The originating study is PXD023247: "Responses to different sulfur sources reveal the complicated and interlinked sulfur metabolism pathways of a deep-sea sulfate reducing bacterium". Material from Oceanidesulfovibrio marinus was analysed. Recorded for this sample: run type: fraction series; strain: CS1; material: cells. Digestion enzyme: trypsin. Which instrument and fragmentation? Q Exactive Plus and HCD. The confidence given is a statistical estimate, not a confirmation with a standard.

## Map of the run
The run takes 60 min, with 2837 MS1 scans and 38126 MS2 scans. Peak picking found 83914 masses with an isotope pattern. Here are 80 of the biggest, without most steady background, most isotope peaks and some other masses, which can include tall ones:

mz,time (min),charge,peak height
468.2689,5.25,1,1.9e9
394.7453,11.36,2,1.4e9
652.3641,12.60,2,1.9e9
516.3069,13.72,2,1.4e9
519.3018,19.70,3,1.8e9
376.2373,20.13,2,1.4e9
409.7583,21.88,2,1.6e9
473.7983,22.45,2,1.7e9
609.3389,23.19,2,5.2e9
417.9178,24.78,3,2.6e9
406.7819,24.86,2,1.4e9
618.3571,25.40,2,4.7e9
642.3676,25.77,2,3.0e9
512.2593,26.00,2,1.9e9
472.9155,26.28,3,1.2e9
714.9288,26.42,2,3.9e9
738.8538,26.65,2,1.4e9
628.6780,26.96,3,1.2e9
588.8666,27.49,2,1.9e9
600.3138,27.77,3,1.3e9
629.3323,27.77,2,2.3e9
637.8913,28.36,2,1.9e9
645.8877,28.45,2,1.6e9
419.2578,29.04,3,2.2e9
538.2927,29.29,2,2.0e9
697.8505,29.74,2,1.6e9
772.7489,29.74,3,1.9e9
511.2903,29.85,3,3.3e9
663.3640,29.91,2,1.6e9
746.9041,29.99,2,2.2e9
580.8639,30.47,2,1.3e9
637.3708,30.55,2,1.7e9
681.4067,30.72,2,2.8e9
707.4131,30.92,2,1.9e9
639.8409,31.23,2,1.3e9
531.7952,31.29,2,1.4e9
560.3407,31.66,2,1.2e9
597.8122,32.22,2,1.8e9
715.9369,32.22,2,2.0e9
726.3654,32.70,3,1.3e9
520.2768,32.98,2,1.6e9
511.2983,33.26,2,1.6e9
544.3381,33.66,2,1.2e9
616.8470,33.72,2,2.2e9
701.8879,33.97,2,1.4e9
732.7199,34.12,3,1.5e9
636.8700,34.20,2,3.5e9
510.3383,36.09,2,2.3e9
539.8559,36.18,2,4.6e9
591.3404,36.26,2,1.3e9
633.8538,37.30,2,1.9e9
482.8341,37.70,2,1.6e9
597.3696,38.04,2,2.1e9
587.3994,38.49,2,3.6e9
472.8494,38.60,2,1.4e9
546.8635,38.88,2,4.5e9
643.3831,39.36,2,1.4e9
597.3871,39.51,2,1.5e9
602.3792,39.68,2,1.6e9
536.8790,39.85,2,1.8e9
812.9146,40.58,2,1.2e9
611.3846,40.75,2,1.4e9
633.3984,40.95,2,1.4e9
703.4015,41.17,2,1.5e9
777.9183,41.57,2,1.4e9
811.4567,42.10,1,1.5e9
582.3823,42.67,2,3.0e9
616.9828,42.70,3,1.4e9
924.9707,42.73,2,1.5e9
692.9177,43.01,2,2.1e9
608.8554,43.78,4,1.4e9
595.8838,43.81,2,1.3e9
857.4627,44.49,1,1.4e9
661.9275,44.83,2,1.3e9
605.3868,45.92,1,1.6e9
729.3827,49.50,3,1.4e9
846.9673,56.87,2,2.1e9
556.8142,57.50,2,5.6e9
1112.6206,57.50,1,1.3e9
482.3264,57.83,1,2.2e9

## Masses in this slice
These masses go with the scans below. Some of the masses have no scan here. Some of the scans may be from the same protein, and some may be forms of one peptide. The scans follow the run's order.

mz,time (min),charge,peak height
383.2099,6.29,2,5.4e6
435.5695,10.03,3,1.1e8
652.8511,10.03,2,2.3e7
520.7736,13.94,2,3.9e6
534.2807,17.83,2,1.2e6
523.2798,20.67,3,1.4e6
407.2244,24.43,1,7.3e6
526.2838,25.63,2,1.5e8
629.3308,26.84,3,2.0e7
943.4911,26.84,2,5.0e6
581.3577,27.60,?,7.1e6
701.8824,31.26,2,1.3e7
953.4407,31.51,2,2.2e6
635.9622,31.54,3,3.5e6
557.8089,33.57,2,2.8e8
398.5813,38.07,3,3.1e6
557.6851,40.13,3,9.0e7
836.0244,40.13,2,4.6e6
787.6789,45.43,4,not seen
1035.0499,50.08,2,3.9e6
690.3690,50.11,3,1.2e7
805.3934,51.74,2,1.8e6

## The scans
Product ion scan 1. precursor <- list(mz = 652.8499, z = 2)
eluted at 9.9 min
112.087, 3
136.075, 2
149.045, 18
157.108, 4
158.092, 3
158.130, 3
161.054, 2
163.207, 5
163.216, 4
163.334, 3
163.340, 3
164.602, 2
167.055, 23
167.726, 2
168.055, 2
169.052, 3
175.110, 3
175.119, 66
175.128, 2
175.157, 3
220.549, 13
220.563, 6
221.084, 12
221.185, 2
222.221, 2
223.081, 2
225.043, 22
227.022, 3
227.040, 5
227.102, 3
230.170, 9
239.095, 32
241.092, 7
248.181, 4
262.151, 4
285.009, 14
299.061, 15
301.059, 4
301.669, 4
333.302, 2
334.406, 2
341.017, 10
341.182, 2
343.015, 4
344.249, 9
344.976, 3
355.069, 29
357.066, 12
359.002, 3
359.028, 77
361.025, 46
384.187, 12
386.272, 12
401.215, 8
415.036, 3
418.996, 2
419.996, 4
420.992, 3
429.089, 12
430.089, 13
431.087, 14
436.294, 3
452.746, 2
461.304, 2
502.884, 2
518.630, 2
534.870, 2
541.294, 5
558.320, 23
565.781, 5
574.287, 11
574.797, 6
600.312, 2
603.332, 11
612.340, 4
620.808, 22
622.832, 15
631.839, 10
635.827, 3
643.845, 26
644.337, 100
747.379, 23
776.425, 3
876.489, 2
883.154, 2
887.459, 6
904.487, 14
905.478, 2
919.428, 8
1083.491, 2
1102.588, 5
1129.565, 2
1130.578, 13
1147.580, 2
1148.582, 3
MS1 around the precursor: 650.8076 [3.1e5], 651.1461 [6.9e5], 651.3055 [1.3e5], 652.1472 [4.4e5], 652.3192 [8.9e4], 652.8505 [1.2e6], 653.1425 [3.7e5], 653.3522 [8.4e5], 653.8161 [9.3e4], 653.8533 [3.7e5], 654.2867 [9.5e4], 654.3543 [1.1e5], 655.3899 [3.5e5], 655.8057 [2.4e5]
Annotation:
immonium R-NH3 112.087
y1-H2O 157.108
y1-NH3 158.092
y1 175.119
whole tag 230.170
y3-NH3 384.187
b1 386.272
y3 401.215
b6 2+ 452.746
b3-NH3 541.294
b3 558.320
y5 600.312
prec-H2O 2+ 643.845
prec-NH3 2+ 644.337
y6 747.379
b5 776.425
a6 876.489
b6-NH3 887.459
b6 904.487
y8 919.428
a8 1102.588
b8 1130.578
Peptide matches:
* [+229.1629]-RGDFAQPER (0.98)

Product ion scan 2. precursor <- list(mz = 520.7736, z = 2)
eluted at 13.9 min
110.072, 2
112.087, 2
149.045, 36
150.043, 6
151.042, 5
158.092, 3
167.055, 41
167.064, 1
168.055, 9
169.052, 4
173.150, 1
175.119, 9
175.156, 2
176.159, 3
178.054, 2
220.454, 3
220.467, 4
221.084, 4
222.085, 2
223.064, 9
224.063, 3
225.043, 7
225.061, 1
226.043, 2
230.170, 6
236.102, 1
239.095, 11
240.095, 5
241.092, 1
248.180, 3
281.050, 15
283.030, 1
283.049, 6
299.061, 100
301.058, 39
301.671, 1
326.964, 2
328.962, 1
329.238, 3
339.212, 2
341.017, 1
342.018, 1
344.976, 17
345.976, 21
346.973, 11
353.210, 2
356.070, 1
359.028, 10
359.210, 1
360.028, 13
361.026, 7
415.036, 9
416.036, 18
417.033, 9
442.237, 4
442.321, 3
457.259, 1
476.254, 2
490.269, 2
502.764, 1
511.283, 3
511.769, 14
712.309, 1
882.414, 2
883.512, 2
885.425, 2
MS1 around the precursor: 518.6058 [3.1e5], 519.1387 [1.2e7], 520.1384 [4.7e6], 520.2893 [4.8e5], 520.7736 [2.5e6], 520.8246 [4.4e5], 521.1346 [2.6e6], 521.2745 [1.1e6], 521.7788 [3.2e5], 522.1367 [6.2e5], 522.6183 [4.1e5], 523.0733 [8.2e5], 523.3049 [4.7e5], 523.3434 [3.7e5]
Annotation: none made
Peptide matches: not identified

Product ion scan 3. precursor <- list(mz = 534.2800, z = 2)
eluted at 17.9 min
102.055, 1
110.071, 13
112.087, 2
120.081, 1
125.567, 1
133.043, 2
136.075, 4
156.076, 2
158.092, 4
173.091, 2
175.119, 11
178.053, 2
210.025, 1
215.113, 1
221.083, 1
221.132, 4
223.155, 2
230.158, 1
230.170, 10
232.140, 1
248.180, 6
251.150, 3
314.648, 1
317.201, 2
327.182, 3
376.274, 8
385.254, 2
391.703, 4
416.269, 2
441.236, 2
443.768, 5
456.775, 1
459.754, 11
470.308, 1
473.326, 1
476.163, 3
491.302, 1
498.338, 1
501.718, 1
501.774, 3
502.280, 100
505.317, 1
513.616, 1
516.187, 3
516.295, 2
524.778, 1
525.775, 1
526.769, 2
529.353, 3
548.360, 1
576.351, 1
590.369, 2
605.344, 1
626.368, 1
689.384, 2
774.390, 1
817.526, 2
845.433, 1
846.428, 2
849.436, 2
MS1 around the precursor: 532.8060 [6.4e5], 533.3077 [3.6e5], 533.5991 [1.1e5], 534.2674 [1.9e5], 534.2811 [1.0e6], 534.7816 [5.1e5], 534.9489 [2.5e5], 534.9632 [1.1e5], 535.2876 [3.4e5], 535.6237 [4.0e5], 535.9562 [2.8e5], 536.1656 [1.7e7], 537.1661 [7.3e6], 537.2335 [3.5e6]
Annotation:
immonium R-NH3 112.087
immonium C(cam) 133.043
y1-NH3 158.092
y1 175.119
y2-NH3 215.113
whole tag 230.170
y2 232.140
b1 317.201
b2 416.269
prec-CH4SO 2+ 502.280
b3 529.353
b4 689.384
Peptide matches:
* [+229.1629]-SVLC[+57.0215]M[+15.9949]GR (0.90)

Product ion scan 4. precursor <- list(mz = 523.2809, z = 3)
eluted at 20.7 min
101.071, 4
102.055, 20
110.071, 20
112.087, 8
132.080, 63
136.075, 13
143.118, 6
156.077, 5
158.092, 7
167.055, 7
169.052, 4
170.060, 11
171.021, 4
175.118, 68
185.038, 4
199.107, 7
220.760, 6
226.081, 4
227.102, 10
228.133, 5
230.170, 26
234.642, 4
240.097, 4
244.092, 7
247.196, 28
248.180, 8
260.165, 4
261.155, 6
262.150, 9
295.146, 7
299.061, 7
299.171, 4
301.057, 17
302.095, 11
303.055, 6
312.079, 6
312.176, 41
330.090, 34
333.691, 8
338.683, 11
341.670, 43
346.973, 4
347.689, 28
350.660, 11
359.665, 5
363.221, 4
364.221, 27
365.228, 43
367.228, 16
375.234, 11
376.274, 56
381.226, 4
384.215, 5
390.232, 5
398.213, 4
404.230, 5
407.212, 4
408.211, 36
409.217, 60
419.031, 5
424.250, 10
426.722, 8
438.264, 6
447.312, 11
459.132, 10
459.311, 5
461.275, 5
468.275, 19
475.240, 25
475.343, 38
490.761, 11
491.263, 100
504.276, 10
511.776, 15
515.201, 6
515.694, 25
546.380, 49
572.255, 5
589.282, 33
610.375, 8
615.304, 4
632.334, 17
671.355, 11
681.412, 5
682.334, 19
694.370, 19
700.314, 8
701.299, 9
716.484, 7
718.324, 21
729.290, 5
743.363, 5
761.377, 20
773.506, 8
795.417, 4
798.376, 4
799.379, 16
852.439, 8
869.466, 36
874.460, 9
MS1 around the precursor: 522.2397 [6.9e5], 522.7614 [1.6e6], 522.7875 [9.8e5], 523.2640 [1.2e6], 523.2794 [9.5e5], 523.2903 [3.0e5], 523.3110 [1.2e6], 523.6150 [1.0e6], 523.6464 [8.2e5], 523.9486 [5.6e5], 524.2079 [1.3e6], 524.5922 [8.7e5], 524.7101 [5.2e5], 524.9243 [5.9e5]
Annotation:
immonium Q 101.071
immonium E 102.055
immonium H 110.071
immonium R-NH3 112.087
y1-NH3 158.092
y1 175.118
whole tag 230.170
b2 2+ 234.642
y2 262.150
b4-H2O 2+ 338.683
b4 2+ 347.689
b1 367.228
y3 375.234
b5 2+ 404.230
b2 468.275
y4 504.276
y5-NH3 615.304
y5 632.334
b4 694.370
y6-H2O 743.363
y6 761.377
y7 874.460
Peptide matches:
* [+229.1629]-HTPEIEQELSR (0.99)

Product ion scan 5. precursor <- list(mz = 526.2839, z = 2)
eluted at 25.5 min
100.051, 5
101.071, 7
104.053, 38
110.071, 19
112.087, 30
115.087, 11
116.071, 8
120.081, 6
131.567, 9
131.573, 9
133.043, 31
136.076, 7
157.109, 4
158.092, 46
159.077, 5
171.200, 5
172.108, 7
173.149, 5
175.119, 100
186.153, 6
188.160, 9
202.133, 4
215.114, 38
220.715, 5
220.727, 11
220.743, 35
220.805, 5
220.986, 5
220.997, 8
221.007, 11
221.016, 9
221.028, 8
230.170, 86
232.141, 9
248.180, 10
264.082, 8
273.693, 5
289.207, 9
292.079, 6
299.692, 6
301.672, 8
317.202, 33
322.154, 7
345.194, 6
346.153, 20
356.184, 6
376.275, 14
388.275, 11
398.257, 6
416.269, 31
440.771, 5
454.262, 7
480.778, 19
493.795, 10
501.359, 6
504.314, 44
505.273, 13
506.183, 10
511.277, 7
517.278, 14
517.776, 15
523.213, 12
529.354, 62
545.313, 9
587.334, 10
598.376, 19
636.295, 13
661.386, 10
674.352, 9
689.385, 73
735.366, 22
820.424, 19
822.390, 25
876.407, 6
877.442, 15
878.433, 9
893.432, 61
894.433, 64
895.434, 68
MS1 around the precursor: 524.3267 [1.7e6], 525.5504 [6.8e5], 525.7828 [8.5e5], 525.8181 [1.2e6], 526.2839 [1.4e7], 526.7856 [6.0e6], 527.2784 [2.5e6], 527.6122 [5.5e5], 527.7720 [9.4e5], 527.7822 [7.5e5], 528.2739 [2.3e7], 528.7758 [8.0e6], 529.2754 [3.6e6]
Relative to scan 3, the neutral mass is about 15.99 Da lighter. Recurring here: that scan's b1, b2, b3, b4, y1 and y2.
Annotation:
immonium M 104.053
immonium R-NH3 112.087
immonium C(cam) 133.043
y1-H2O 157.109
y1-NH3 158.092
y1 175.119
y2-NH3 215.114
whole tag 230.170
y2 232.141
int. C[+57.0215]M-CO 264.082
a1 289.207
int. C[+57.0215]M 292.079
b1 317.202
y3-NH3 346.153
a2 388.275
b2-H2O 398.257
b2 416.269
a3 501.359
y4-NH3 506.183
prec-H2O 2+ 517.278
prec-H2O 2+ 13C 517.776
y4 523.213
b3 529.354
y5 636.295
a4 661.386
b4 689.385
y6 735.366
b5 820.424
b6 877.442
Peptide matches:
* [+229.1629]-SVLC[+57.0215]MGR (0.99)

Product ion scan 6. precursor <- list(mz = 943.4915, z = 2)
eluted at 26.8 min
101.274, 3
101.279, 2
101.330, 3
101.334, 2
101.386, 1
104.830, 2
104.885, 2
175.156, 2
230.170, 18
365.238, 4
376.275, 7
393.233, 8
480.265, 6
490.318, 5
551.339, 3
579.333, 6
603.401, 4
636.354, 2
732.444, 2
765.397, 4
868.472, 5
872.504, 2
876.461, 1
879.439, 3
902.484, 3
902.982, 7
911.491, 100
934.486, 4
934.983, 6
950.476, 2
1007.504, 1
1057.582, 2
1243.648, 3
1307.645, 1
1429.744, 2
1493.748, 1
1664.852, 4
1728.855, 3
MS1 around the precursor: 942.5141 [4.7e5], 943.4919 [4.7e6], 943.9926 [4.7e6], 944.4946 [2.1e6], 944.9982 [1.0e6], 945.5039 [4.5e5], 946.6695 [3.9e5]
Annotation:
whole tag 230.170
a1 365.238
y1 376.275
b1 393.233
b2 480.265
y2 490.318
a3 551.339
b3 579.333
y3 603.401
b4 636.354
y4 732.444
b5 765.397
y6-CH4SO 872.504
b6 879.439
prec-CH4SO 2+ 911.491
prec-H2O 2+ 934.486
prec-NH3 2+ 934.983
b7 950.476
b8 1007.504
y8-CH4SO 1057.582
y10-CH4SO 1243.648
y10 1307.645
y12-CH4SO 1429.744
y12 1493.748
Peptide matches:
* [+229.1629]-YSVGENAGM[+15.9949]ELNK[+229.1629] (0.99)

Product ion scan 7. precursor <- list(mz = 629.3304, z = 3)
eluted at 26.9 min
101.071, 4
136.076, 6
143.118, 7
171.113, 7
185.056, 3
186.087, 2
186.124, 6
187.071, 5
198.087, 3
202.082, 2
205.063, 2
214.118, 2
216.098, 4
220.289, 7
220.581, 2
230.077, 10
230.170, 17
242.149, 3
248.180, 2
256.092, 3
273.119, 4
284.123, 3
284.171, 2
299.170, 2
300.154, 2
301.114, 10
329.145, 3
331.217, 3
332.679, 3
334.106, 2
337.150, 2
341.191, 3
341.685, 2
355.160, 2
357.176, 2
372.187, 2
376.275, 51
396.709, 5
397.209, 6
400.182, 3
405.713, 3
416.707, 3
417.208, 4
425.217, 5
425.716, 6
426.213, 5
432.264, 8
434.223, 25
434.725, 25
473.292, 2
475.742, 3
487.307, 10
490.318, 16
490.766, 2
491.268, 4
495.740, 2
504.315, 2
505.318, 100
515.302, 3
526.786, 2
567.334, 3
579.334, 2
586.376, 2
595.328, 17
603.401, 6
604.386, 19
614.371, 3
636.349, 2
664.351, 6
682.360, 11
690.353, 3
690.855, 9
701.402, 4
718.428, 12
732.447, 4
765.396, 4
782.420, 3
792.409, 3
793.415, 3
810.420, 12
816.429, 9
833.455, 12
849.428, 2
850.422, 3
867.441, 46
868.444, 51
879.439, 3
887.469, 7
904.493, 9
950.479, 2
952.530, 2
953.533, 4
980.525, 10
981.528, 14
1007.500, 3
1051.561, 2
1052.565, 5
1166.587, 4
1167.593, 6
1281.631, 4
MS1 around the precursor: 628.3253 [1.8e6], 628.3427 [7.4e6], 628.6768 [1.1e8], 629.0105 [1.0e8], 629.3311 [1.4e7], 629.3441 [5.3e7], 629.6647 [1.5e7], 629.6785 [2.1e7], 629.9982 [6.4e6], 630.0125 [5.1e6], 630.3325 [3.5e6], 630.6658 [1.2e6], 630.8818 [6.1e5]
The same neutral mass as scan 6, at another charge and at about the same time. Recurring here: scan 6's b5, b6, b7, b8, y1, y2, y3 and y4.
Annotation:
immonium Y 136.076
whole tag 230.170
y1 376.275
y2-NH3 473.292
y2 490.318
b3 579.334
y3-NH3 586.376
y3 603.401
b4 636.349
y4 732.447
b5 765.396
b6 879.439
b7 950.479
b8 1007.500
Peptide matches:
* [+229.1629]-YSVGENAGM[+15.9949]ELNK[+229.1629] (0.90)

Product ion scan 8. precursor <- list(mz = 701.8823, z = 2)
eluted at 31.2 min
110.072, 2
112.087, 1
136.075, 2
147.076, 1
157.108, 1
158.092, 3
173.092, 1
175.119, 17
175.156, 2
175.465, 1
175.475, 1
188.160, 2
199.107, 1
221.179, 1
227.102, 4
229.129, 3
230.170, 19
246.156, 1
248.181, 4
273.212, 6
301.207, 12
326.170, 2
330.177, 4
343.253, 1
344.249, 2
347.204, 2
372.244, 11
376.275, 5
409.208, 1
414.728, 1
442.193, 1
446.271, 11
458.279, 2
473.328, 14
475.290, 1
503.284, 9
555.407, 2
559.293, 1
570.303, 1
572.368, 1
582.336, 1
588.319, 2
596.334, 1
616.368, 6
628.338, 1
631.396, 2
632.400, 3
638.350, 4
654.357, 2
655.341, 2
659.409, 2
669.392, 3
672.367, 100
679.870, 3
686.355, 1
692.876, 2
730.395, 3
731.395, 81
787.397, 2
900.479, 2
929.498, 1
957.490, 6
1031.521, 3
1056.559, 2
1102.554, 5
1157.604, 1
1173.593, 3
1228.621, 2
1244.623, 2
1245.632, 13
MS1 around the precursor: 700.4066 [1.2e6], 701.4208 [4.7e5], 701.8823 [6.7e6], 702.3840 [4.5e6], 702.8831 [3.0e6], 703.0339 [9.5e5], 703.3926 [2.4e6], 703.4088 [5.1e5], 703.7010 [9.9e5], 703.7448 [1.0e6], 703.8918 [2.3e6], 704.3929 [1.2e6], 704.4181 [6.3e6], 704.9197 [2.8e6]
Annotation:
immonium R-NH3 112.087
y1-H2O 157.108
y1-NH3 158.092
int. TA 173.092
y1 175.119
int. PE-CO 199.107
int. PE 227.102
y2-NH3 229.129
whole tag 230.170
y2 246.156
a1 273.212
b1 301.207
int. LDP 326.170
y3-NH3 330.177
a2 344.249
y3 347.204
b2 372.244
y4 446.271
a3 475.290
b3 503.284
b4 616.368
y6-H2O 654.357
y6-NH3 655.341
y6 672.367
prec-H2O 2+ 692.876
b5 731.395
y7 787.397
y8 900.479
a7 929.498
b7 957.490
y9 1031.521
b8 1056.559
y10 1102.554
b9 1157.604
Peptide matches:
* [+229.1629]-AAMLDPEVTAR (0.99)

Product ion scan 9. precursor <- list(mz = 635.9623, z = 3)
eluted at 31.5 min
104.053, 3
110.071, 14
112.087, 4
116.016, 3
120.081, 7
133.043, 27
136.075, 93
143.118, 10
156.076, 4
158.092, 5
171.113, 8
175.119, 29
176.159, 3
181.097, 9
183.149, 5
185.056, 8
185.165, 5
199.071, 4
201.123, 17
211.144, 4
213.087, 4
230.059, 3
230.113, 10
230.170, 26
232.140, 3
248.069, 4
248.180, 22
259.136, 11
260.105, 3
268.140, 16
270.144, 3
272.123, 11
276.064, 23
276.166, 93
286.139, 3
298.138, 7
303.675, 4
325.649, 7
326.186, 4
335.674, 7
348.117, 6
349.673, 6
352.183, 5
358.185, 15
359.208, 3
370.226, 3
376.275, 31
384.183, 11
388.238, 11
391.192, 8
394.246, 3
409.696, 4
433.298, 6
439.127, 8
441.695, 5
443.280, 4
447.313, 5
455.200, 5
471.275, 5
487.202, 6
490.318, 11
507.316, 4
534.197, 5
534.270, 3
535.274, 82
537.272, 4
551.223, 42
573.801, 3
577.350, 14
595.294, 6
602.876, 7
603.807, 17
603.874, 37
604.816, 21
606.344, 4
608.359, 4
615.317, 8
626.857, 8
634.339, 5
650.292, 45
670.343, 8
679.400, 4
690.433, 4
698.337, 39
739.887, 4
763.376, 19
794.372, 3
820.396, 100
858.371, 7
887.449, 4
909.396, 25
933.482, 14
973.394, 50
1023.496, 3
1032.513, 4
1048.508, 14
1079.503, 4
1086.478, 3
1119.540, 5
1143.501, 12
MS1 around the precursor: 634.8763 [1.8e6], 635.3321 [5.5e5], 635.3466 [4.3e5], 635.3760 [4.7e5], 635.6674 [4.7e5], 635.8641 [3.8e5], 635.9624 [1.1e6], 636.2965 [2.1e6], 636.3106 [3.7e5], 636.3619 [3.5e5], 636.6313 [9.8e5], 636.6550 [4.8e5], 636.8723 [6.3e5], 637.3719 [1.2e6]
Annotation:
immonium M 104.053
immonium R-NH3 112.087
immonium C(cam) 133.043
immonium Y 136.075
int. IG-CO 143.118
y1-NH3 158.092
int. IG 171.113
y1 175.119
whole tag 230.170
int. C[+57.0215]D-CO 248.069
y2-NH3 259.136
int. VC[+57.0215] 260.105
int. C[+57.0215]D 276.064
y2 276.166
int. DIG 286.139
y5 2+ 325.649
b2-H2O 370.226
b2 388.238
y3 391.192
int. YC[+57.0215]D 439.127
b3-CH4SO 471.275
y4-NH3 534.197
b3 535.274
y4 551.223
b4-CH4SO 634.339
y5 650.292
a4 670.343
b4 698.337
y6 763.376
b5-CH4SO 794.372
y7 820.396
b5 858.371
b6-CH4SO 909.396
y8 933.482
b6 973.394
y9 1048.508
b8-CH4SO 1079.503
b7 1086.478
b8 1143.501
Peptide matches:
* [+229.1629]-GTM[+15.9949]YC[+57.0215]DIGLVC[+57.0215]DTR (0.99)

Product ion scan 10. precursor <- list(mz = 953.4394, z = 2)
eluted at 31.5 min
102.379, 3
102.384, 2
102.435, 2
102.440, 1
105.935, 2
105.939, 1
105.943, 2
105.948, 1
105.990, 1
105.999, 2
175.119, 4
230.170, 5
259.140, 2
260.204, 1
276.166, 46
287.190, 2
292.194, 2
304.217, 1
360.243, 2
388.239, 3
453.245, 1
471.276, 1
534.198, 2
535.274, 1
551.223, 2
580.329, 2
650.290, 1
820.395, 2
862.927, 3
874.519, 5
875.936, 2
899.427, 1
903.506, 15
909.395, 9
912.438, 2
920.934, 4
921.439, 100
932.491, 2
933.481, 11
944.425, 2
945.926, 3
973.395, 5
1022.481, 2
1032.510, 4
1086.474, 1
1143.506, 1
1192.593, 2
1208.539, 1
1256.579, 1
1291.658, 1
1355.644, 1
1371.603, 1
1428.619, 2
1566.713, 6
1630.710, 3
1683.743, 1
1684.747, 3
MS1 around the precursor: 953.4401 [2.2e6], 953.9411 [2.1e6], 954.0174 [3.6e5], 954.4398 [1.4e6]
The same neutral mass as scan 9, at another charge and at about the same time. Recurring here: that scan's b7, b8, y1, y2, y4, y5, y7 and y8.
Annotation:
y1 175.119
whole tag 230.170
y2-NH3 259.140
y2 276.166
b1 287.190
a2 360.243
b2 388.239
b3-CH4SO 471.276
y4-NH3 534.198
b3 535.274
y4 551.223
y5 650.290
y7 820.395
b6-CH4SO 909.395
prec-CH4SO 2+ 921.439
y8 933.481
prec-H2O 2+ 944.425
b6 973.395
b7-CH4SO 1022.481
b7 1086.474
b8 1143.506
y10 1208.539
b9 1256.579
b10-CH4SO 1291.658
b10 1355.644
y11 1371.603
b12-CH4SO 1566.713
b12 1630.710
Peptide matches:
* [+229.1629]-GTM[+15.9949]YC[+57.0215]DIGLVC[+57.0215]DTR (0.99)

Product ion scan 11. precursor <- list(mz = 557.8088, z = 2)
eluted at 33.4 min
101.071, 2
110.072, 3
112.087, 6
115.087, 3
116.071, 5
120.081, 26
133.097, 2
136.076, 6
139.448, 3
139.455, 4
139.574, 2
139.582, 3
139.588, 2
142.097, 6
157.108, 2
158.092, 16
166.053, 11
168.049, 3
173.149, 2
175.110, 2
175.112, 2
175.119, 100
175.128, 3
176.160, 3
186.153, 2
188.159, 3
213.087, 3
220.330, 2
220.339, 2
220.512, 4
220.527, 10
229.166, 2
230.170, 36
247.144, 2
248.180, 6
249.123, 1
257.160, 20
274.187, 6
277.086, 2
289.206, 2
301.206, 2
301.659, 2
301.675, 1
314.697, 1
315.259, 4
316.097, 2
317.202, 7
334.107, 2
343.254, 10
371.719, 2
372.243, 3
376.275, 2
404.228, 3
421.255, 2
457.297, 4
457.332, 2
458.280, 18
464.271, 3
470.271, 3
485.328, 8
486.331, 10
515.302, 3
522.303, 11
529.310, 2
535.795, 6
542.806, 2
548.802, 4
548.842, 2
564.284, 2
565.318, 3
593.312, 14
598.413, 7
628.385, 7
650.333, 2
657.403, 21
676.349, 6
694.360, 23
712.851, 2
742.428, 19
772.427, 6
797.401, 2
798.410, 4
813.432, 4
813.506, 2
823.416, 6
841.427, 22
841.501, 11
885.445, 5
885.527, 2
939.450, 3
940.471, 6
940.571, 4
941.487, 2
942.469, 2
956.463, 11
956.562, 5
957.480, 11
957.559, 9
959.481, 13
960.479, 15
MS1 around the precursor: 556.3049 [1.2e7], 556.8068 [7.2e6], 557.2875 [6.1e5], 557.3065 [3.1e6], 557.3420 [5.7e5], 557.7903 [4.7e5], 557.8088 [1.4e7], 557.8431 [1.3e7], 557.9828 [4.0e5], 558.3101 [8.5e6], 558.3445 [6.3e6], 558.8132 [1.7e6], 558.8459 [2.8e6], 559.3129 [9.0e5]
Annotation:
immonium R-NH3 112.087
immonium F 120.081
y1-H2O 157.108
y1-NH3 158.092
y1 175.119
whole tag 230.170
int. FV 247.144
int. TF 249.123
y2-NH3 257.160
y2 274.187
a1 289.206
b1 317.202
y3-NH3 404.228
y3 421.255
b2 464.271
y4 522.303
prec-H2O 2+ 548.802
a3 565.318
b3 593.312
b4-H2O 676.349
b4 694.360
y6 798.410
a5 813.432
b5-H2O 823.416
b5 841.427
Peptide matches:
* [+229.1629]-SFETFVR (0.99)
Apparently also in the isolation window: [+229.1629]-LDGINVVR, charge 2, m/z 557.84; its peaks: b2 458.280, b3 515.302, b4 628.385, y6 657.403, b5 742.428, y7 772.427, b6 841.501, b7 940.571

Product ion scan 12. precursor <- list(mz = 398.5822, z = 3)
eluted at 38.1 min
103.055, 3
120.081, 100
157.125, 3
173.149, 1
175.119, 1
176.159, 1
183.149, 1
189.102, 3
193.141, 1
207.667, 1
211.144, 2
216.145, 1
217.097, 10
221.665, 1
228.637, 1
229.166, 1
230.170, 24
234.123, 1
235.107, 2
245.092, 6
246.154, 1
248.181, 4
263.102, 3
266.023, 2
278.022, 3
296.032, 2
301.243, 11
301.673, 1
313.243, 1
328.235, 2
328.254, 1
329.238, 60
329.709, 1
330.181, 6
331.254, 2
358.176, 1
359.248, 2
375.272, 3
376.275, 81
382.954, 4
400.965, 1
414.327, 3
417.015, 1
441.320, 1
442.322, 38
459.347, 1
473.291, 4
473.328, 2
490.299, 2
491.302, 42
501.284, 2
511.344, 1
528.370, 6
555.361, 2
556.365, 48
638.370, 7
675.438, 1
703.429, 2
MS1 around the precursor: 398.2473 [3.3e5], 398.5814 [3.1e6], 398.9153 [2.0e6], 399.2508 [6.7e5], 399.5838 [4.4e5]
Annotation: none made
Peptide matches: unassigned

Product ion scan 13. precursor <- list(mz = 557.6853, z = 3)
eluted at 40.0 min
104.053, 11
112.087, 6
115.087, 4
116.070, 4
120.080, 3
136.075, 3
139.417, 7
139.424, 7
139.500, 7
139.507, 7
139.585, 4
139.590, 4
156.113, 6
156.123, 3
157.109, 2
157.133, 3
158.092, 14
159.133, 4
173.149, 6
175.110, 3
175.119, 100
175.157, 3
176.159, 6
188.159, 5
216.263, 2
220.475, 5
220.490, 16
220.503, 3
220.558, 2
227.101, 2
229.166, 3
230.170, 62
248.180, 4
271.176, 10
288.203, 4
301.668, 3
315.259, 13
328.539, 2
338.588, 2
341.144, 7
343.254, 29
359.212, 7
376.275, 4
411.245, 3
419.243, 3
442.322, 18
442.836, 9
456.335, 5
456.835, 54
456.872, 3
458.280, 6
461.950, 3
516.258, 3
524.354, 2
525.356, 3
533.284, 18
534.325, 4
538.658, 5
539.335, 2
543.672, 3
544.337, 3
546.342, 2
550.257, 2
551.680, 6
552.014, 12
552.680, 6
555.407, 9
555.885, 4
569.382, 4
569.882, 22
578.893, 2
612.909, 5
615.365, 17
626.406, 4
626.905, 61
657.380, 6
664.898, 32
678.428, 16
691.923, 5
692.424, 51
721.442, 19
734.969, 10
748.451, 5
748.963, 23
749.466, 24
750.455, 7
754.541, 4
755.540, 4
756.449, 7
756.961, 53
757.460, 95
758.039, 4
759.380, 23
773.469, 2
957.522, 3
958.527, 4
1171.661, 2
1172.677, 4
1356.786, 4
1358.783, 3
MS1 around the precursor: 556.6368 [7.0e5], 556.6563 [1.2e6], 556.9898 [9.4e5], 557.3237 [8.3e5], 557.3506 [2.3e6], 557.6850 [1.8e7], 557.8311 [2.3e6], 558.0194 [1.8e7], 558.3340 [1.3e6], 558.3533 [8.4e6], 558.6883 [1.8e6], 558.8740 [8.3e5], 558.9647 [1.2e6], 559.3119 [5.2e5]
Annotation:
immonium M 104.053
immonium R-NH3 112.087
y1-H2O 157.109
y1-NH3 158.092
y1 175.119
int. PE 227.101
whole tag 230.170
y2-NH3 271.176
y2 288.203
a1 315.259
int. PEN 341.144
b1 343.254
y3 419.243
b2 442.322
b4 2+ 456.835
y4-NH3 516.258
y4 533.284
prec-H2O 3+ 551.680
prec-NH3 3+ 552.014
b3 555.407
b6 2+ 569.882
y8 2+ 615.365
b7 2+ 626.905
y9 2+ 664.898
b8 2+ 692.424
b9 2+ 748.963
b9 2+ 13C 749.466
y6 759.380
Peptide matches:
* [+229.1629]-LVIK[+229.1629]PENMLR (0.99)

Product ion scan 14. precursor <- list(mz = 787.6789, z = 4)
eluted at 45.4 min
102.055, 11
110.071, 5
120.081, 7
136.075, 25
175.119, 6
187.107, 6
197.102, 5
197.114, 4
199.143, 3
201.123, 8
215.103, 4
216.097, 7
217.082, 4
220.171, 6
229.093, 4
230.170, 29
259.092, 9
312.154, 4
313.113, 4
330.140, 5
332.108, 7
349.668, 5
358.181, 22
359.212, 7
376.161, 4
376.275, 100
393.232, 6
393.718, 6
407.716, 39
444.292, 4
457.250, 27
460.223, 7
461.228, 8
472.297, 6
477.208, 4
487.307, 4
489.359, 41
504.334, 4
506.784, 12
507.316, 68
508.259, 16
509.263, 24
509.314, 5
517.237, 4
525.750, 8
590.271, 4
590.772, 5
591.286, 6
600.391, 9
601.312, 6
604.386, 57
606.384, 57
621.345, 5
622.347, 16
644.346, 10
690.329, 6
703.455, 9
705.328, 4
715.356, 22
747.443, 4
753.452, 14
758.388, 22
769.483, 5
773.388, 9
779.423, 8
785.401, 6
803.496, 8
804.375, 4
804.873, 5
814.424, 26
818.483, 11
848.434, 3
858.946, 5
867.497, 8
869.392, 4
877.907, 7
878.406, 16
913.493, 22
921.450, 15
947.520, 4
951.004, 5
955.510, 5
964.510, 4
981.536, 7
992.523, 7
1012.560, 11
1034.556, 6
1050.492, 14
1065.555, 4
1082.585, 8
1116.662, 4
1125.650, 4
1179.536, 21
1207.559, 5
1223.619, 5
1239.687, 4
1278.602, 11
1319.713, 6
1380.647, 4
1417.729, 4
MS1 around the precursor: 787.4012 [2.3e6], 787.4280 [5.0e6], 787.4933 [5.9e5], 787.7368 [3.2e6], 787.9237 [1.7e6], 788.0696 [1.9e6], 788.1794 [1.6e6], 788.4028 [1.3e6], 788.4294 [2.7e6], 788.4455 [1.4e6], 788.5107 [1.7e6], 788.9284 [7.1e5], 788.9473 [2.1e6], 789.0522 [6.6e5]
Annotation: none made
Peptide matches: unidentified
Seems to contain ions of: [+229.1629]-ELGDNYEEVTNNFVMK[+229.1629], charge 3, m/z 787.40; its peaks: y1 376.275, b2 472.297, y2 507.316, y3 606.384, b4 644.346, y4 753.452, b5 758.388, y5 867.497, b6 921.450, y6 981.536, b7 1050.492, y7 1082.585, b8 1179.536, b9 1278.602

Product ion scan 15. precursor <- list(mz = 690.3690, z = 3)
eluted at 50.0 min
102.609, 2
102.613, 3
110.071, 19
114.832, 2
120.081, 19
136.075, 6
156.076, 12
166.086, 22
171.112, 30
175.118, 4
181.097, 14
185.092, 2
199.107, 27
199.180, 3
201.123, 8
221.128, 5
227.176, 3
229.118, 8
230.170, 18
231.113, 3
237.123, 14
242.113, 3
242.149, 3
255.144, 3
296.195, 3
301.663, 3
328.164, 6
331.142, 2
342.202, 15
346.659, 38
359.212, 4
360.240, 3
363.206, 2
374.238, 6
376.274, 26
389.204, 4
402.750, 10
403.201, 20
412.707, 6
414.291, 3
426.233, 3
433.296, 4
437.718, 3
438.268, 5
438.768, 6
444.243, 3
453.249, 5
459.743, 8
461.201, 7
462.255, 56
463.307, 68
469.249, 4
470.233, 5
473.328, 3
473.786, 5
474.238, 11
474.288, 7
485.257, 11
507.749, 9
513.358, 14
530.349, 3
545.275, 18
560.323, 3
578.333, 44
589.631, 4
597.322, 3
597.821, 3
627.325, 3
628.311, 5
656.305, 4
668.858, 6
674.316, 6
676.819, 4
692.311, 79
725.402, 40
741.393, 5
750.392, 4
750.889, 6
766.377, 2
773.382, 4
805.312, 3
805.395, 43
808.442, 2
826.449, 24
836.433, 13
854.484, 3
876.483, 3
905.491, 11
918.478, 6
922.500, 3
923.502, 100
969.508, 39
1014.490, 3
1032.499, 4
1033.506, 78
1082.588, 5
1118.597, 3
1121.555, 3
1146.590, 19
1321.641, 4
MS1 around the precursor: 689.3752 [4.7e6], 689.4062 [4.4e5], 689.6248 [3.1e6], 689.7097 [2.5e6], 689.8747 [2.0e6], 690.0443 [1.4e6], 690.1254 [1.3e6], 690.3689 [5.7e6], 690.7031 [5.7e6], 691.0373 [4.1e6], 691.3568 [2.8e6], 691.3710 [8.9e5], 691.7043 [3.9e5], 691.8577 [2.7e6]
Annotation:
immonium F 120.081
int. PT-CO 171.112
int. PT-H2O 181.097
int. PT 199.107
int. IL-CO 199.180
int. LD-CO 201.123
int. IL 227.176
int. LD 229.118
whole tag 230.170
int. ILD 342.202
b1 359.212
y4 2+ 363.206
y1 376.274
y6-H2O 2+ 453.249
int. PTFD 461.201
y6 2+ 462.255
y2 463.307
b2 474.238
b3 545.275
y3-H2O 560.323
y3 578.333
b4-CH4SO 628.311
b4 692.311
y4 725.402
b5-CH4SO 741.393
b5 805.395
y5-H2O 808.442
y5 826.449
b6-CH4SO 854.484
y6-H2O 905.491
b6 918.478
y6 923.502
b7-CH4SO 969.508
b7 1033.506
b8-CH4SO 1082.588
a8 1118.597
b8 1146.590
Peptide matches:
* [+229.1629]-EDAM[+15.9949]ILDIPTFDSK[+229.1629] (0.99)

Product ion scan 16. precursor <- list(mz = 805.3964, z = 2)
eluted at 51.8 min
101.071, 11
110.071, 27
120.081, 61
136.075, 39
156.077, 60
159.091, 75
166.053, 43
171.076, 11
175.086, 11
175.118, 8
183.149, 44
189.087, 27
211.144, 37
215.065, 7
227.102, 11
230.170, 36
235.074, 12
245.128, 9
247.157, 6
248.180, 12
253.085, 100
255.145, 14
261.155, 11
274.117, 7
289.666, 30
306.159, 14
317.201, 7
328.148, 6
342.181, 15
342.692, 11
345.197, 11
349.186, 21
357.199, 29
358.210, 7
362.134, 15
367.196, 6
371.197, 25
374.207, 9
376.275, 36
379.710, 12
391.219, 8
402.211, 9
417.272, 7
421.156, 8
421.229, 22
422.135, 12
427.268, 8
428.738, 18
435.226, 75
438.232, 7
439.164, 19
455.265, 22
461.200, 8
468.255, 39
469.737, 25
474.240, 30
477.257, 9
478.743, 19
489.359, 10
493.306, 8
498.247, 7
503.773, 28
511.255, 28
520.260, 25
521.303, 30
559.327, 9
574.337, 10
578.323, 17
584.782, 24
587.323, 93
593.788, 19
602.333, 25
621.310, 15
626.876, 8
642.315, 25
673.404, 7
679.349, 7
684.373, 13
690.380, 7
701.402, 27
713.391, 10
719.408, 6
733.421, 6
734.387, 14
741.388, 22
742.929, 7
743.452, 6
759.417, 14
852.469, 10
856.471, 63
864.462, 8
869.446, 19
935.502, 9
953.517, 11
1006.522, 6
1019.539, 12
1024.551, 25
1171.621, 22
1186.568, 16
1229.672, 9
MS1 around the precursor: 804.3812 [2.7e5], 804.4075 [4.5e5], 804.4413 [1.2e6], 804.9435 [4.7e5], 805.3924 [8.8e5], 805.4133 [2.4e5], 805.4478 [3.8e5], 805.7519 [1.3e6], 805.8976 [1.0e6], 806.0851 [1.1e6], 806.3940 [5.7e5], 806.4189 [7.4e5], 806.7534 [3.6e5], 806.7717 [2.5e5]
Annotation:
immonium F 120.081
immonium W 159.091
y1 166.053
y2-CH4SO 189.087
whole tag 230.170
y2-H2O 235.074
y2 253.085
a1 317.201
b1 345.197
int. PPAT 367.196
y3-H2O 421.156
int. PPATA 438.232
y3 439.164
b2 474.240
a3 559.327
b3 587.323
b4 684.373
b6 852.469
b7-H2O 935.502
b7 953.517
b8 1024.551
b9 1171.621
Peptide matches:
* [+229.1629]-DELPPATAFWSM[+15.9949] (0.99)

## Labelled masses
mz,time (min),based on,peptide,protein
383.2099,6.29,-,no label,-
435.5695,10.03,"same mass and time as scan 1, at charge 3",[+229.1629]-RGDFAQPER,DUF1214 domain-containing protein (A0ABX6NKZ0)
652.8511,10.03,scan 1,[+229.1629]-RGDFAQPER,DUF1214 domain-containing protein (A0ABX6NKZ0)
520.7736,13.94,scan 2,no label,-
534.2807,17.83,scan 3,[+229.1629]-SVLC[+57.0215]M[+15.9949]GR,Adenylosuccinate lyase (A0A6P1ZMV8)
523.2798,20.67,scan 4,[+229.1629]-HTPEIEQELSR,argC
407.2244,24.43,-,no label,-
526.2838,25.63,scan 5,[+229.1629]-SVLC[+57.0215]MGR,Adenylosuccinate lyase (A0A6P1ZMV8)
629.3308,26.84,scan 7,[+229.1629]-YSVGENAGM[+15.9949]ELNK[+229.1629],DUF1214 domain-containing protein (A0ABX6NKZ0)
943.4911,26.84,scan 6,[+229.1629]-YSVGENAGM[+15.9949]ELNK[+229.1629],DUF1214 domain-containing protein (A0ABX6NKZ0)
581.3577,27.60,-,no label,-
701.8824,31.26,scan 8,[+229.1629]-AAMLDPEVTAR,DUF1214 domain-containing protein (A0ABX6NKZ0)
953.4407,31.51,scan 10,[+229.1629]-GTM[+15.9949]YC[+57.0215]DIGLVC[+57.0215]DTR,argC
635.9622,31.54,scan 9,[+229.1629]-GTM[+15.9949]YC[+57.0215]DIGLVC[+57.0215]DTR,argC
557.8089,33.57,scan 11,[+229.1629]-SFETFVR,Adenylosuccinate lyase (A0A6P1ZMV8)
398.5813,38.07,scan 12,no label,-
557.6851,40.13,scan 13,[+229.1629]-LVIK[+229.1629]PENMLR,Adenylosuccinate lyase (A0A6P1ZMV8)
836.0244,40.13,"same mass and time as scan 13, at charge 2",[+229.1629]-LVIK[+229.1629]PENMLR,Adenylosuccinate lyase (A0A6P1ZMV8)
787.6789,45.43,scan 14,no label,-
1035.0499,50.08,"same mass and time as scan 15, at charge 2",[+229.1629]-EDAM[+15.9949]ILDIPTFDSK[+229.1629],DUF1214 domain-containing protein (A0ABX6NKZ0)
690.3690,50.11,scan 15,[+229.1629]-EDAM[+15.9949]ILDIPTFDSK[+229.1629],DUF1214 domain-containing protein (A0ABX6NKZ0)
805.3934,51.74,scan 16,[+229.1629]-DELPPATAFWSM[+15.9949],DUF1214 domain-containing protein (A0ABX6NKZ0)

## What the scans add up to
- Scans 1, 6, 7, 8, 15 and 16: 5 peptides of DUF1214 domain-containing protein (E8L03_07225, A0ABX6NKZ0). These scans cover residues 50-63, 84-92, 248-258, 317-328 and 346-358 of its 415 residues.
- Scans 3, 5, 11 and 13: 3 peptides of Adenylosuccinate lyase (DQK91_03255, A0A6P1ZMV8). These scans cover residues 133-139, 334-343 and 388-394 of its 432 residues.
- Scans 4, 9 and 10: 2 peptides of N-acetyl-gamma-glutamyl-phosphate reductase (argC, A0A6P1ZKI7). These scans cover residues 215-225 and 294-307 of its 351 residues.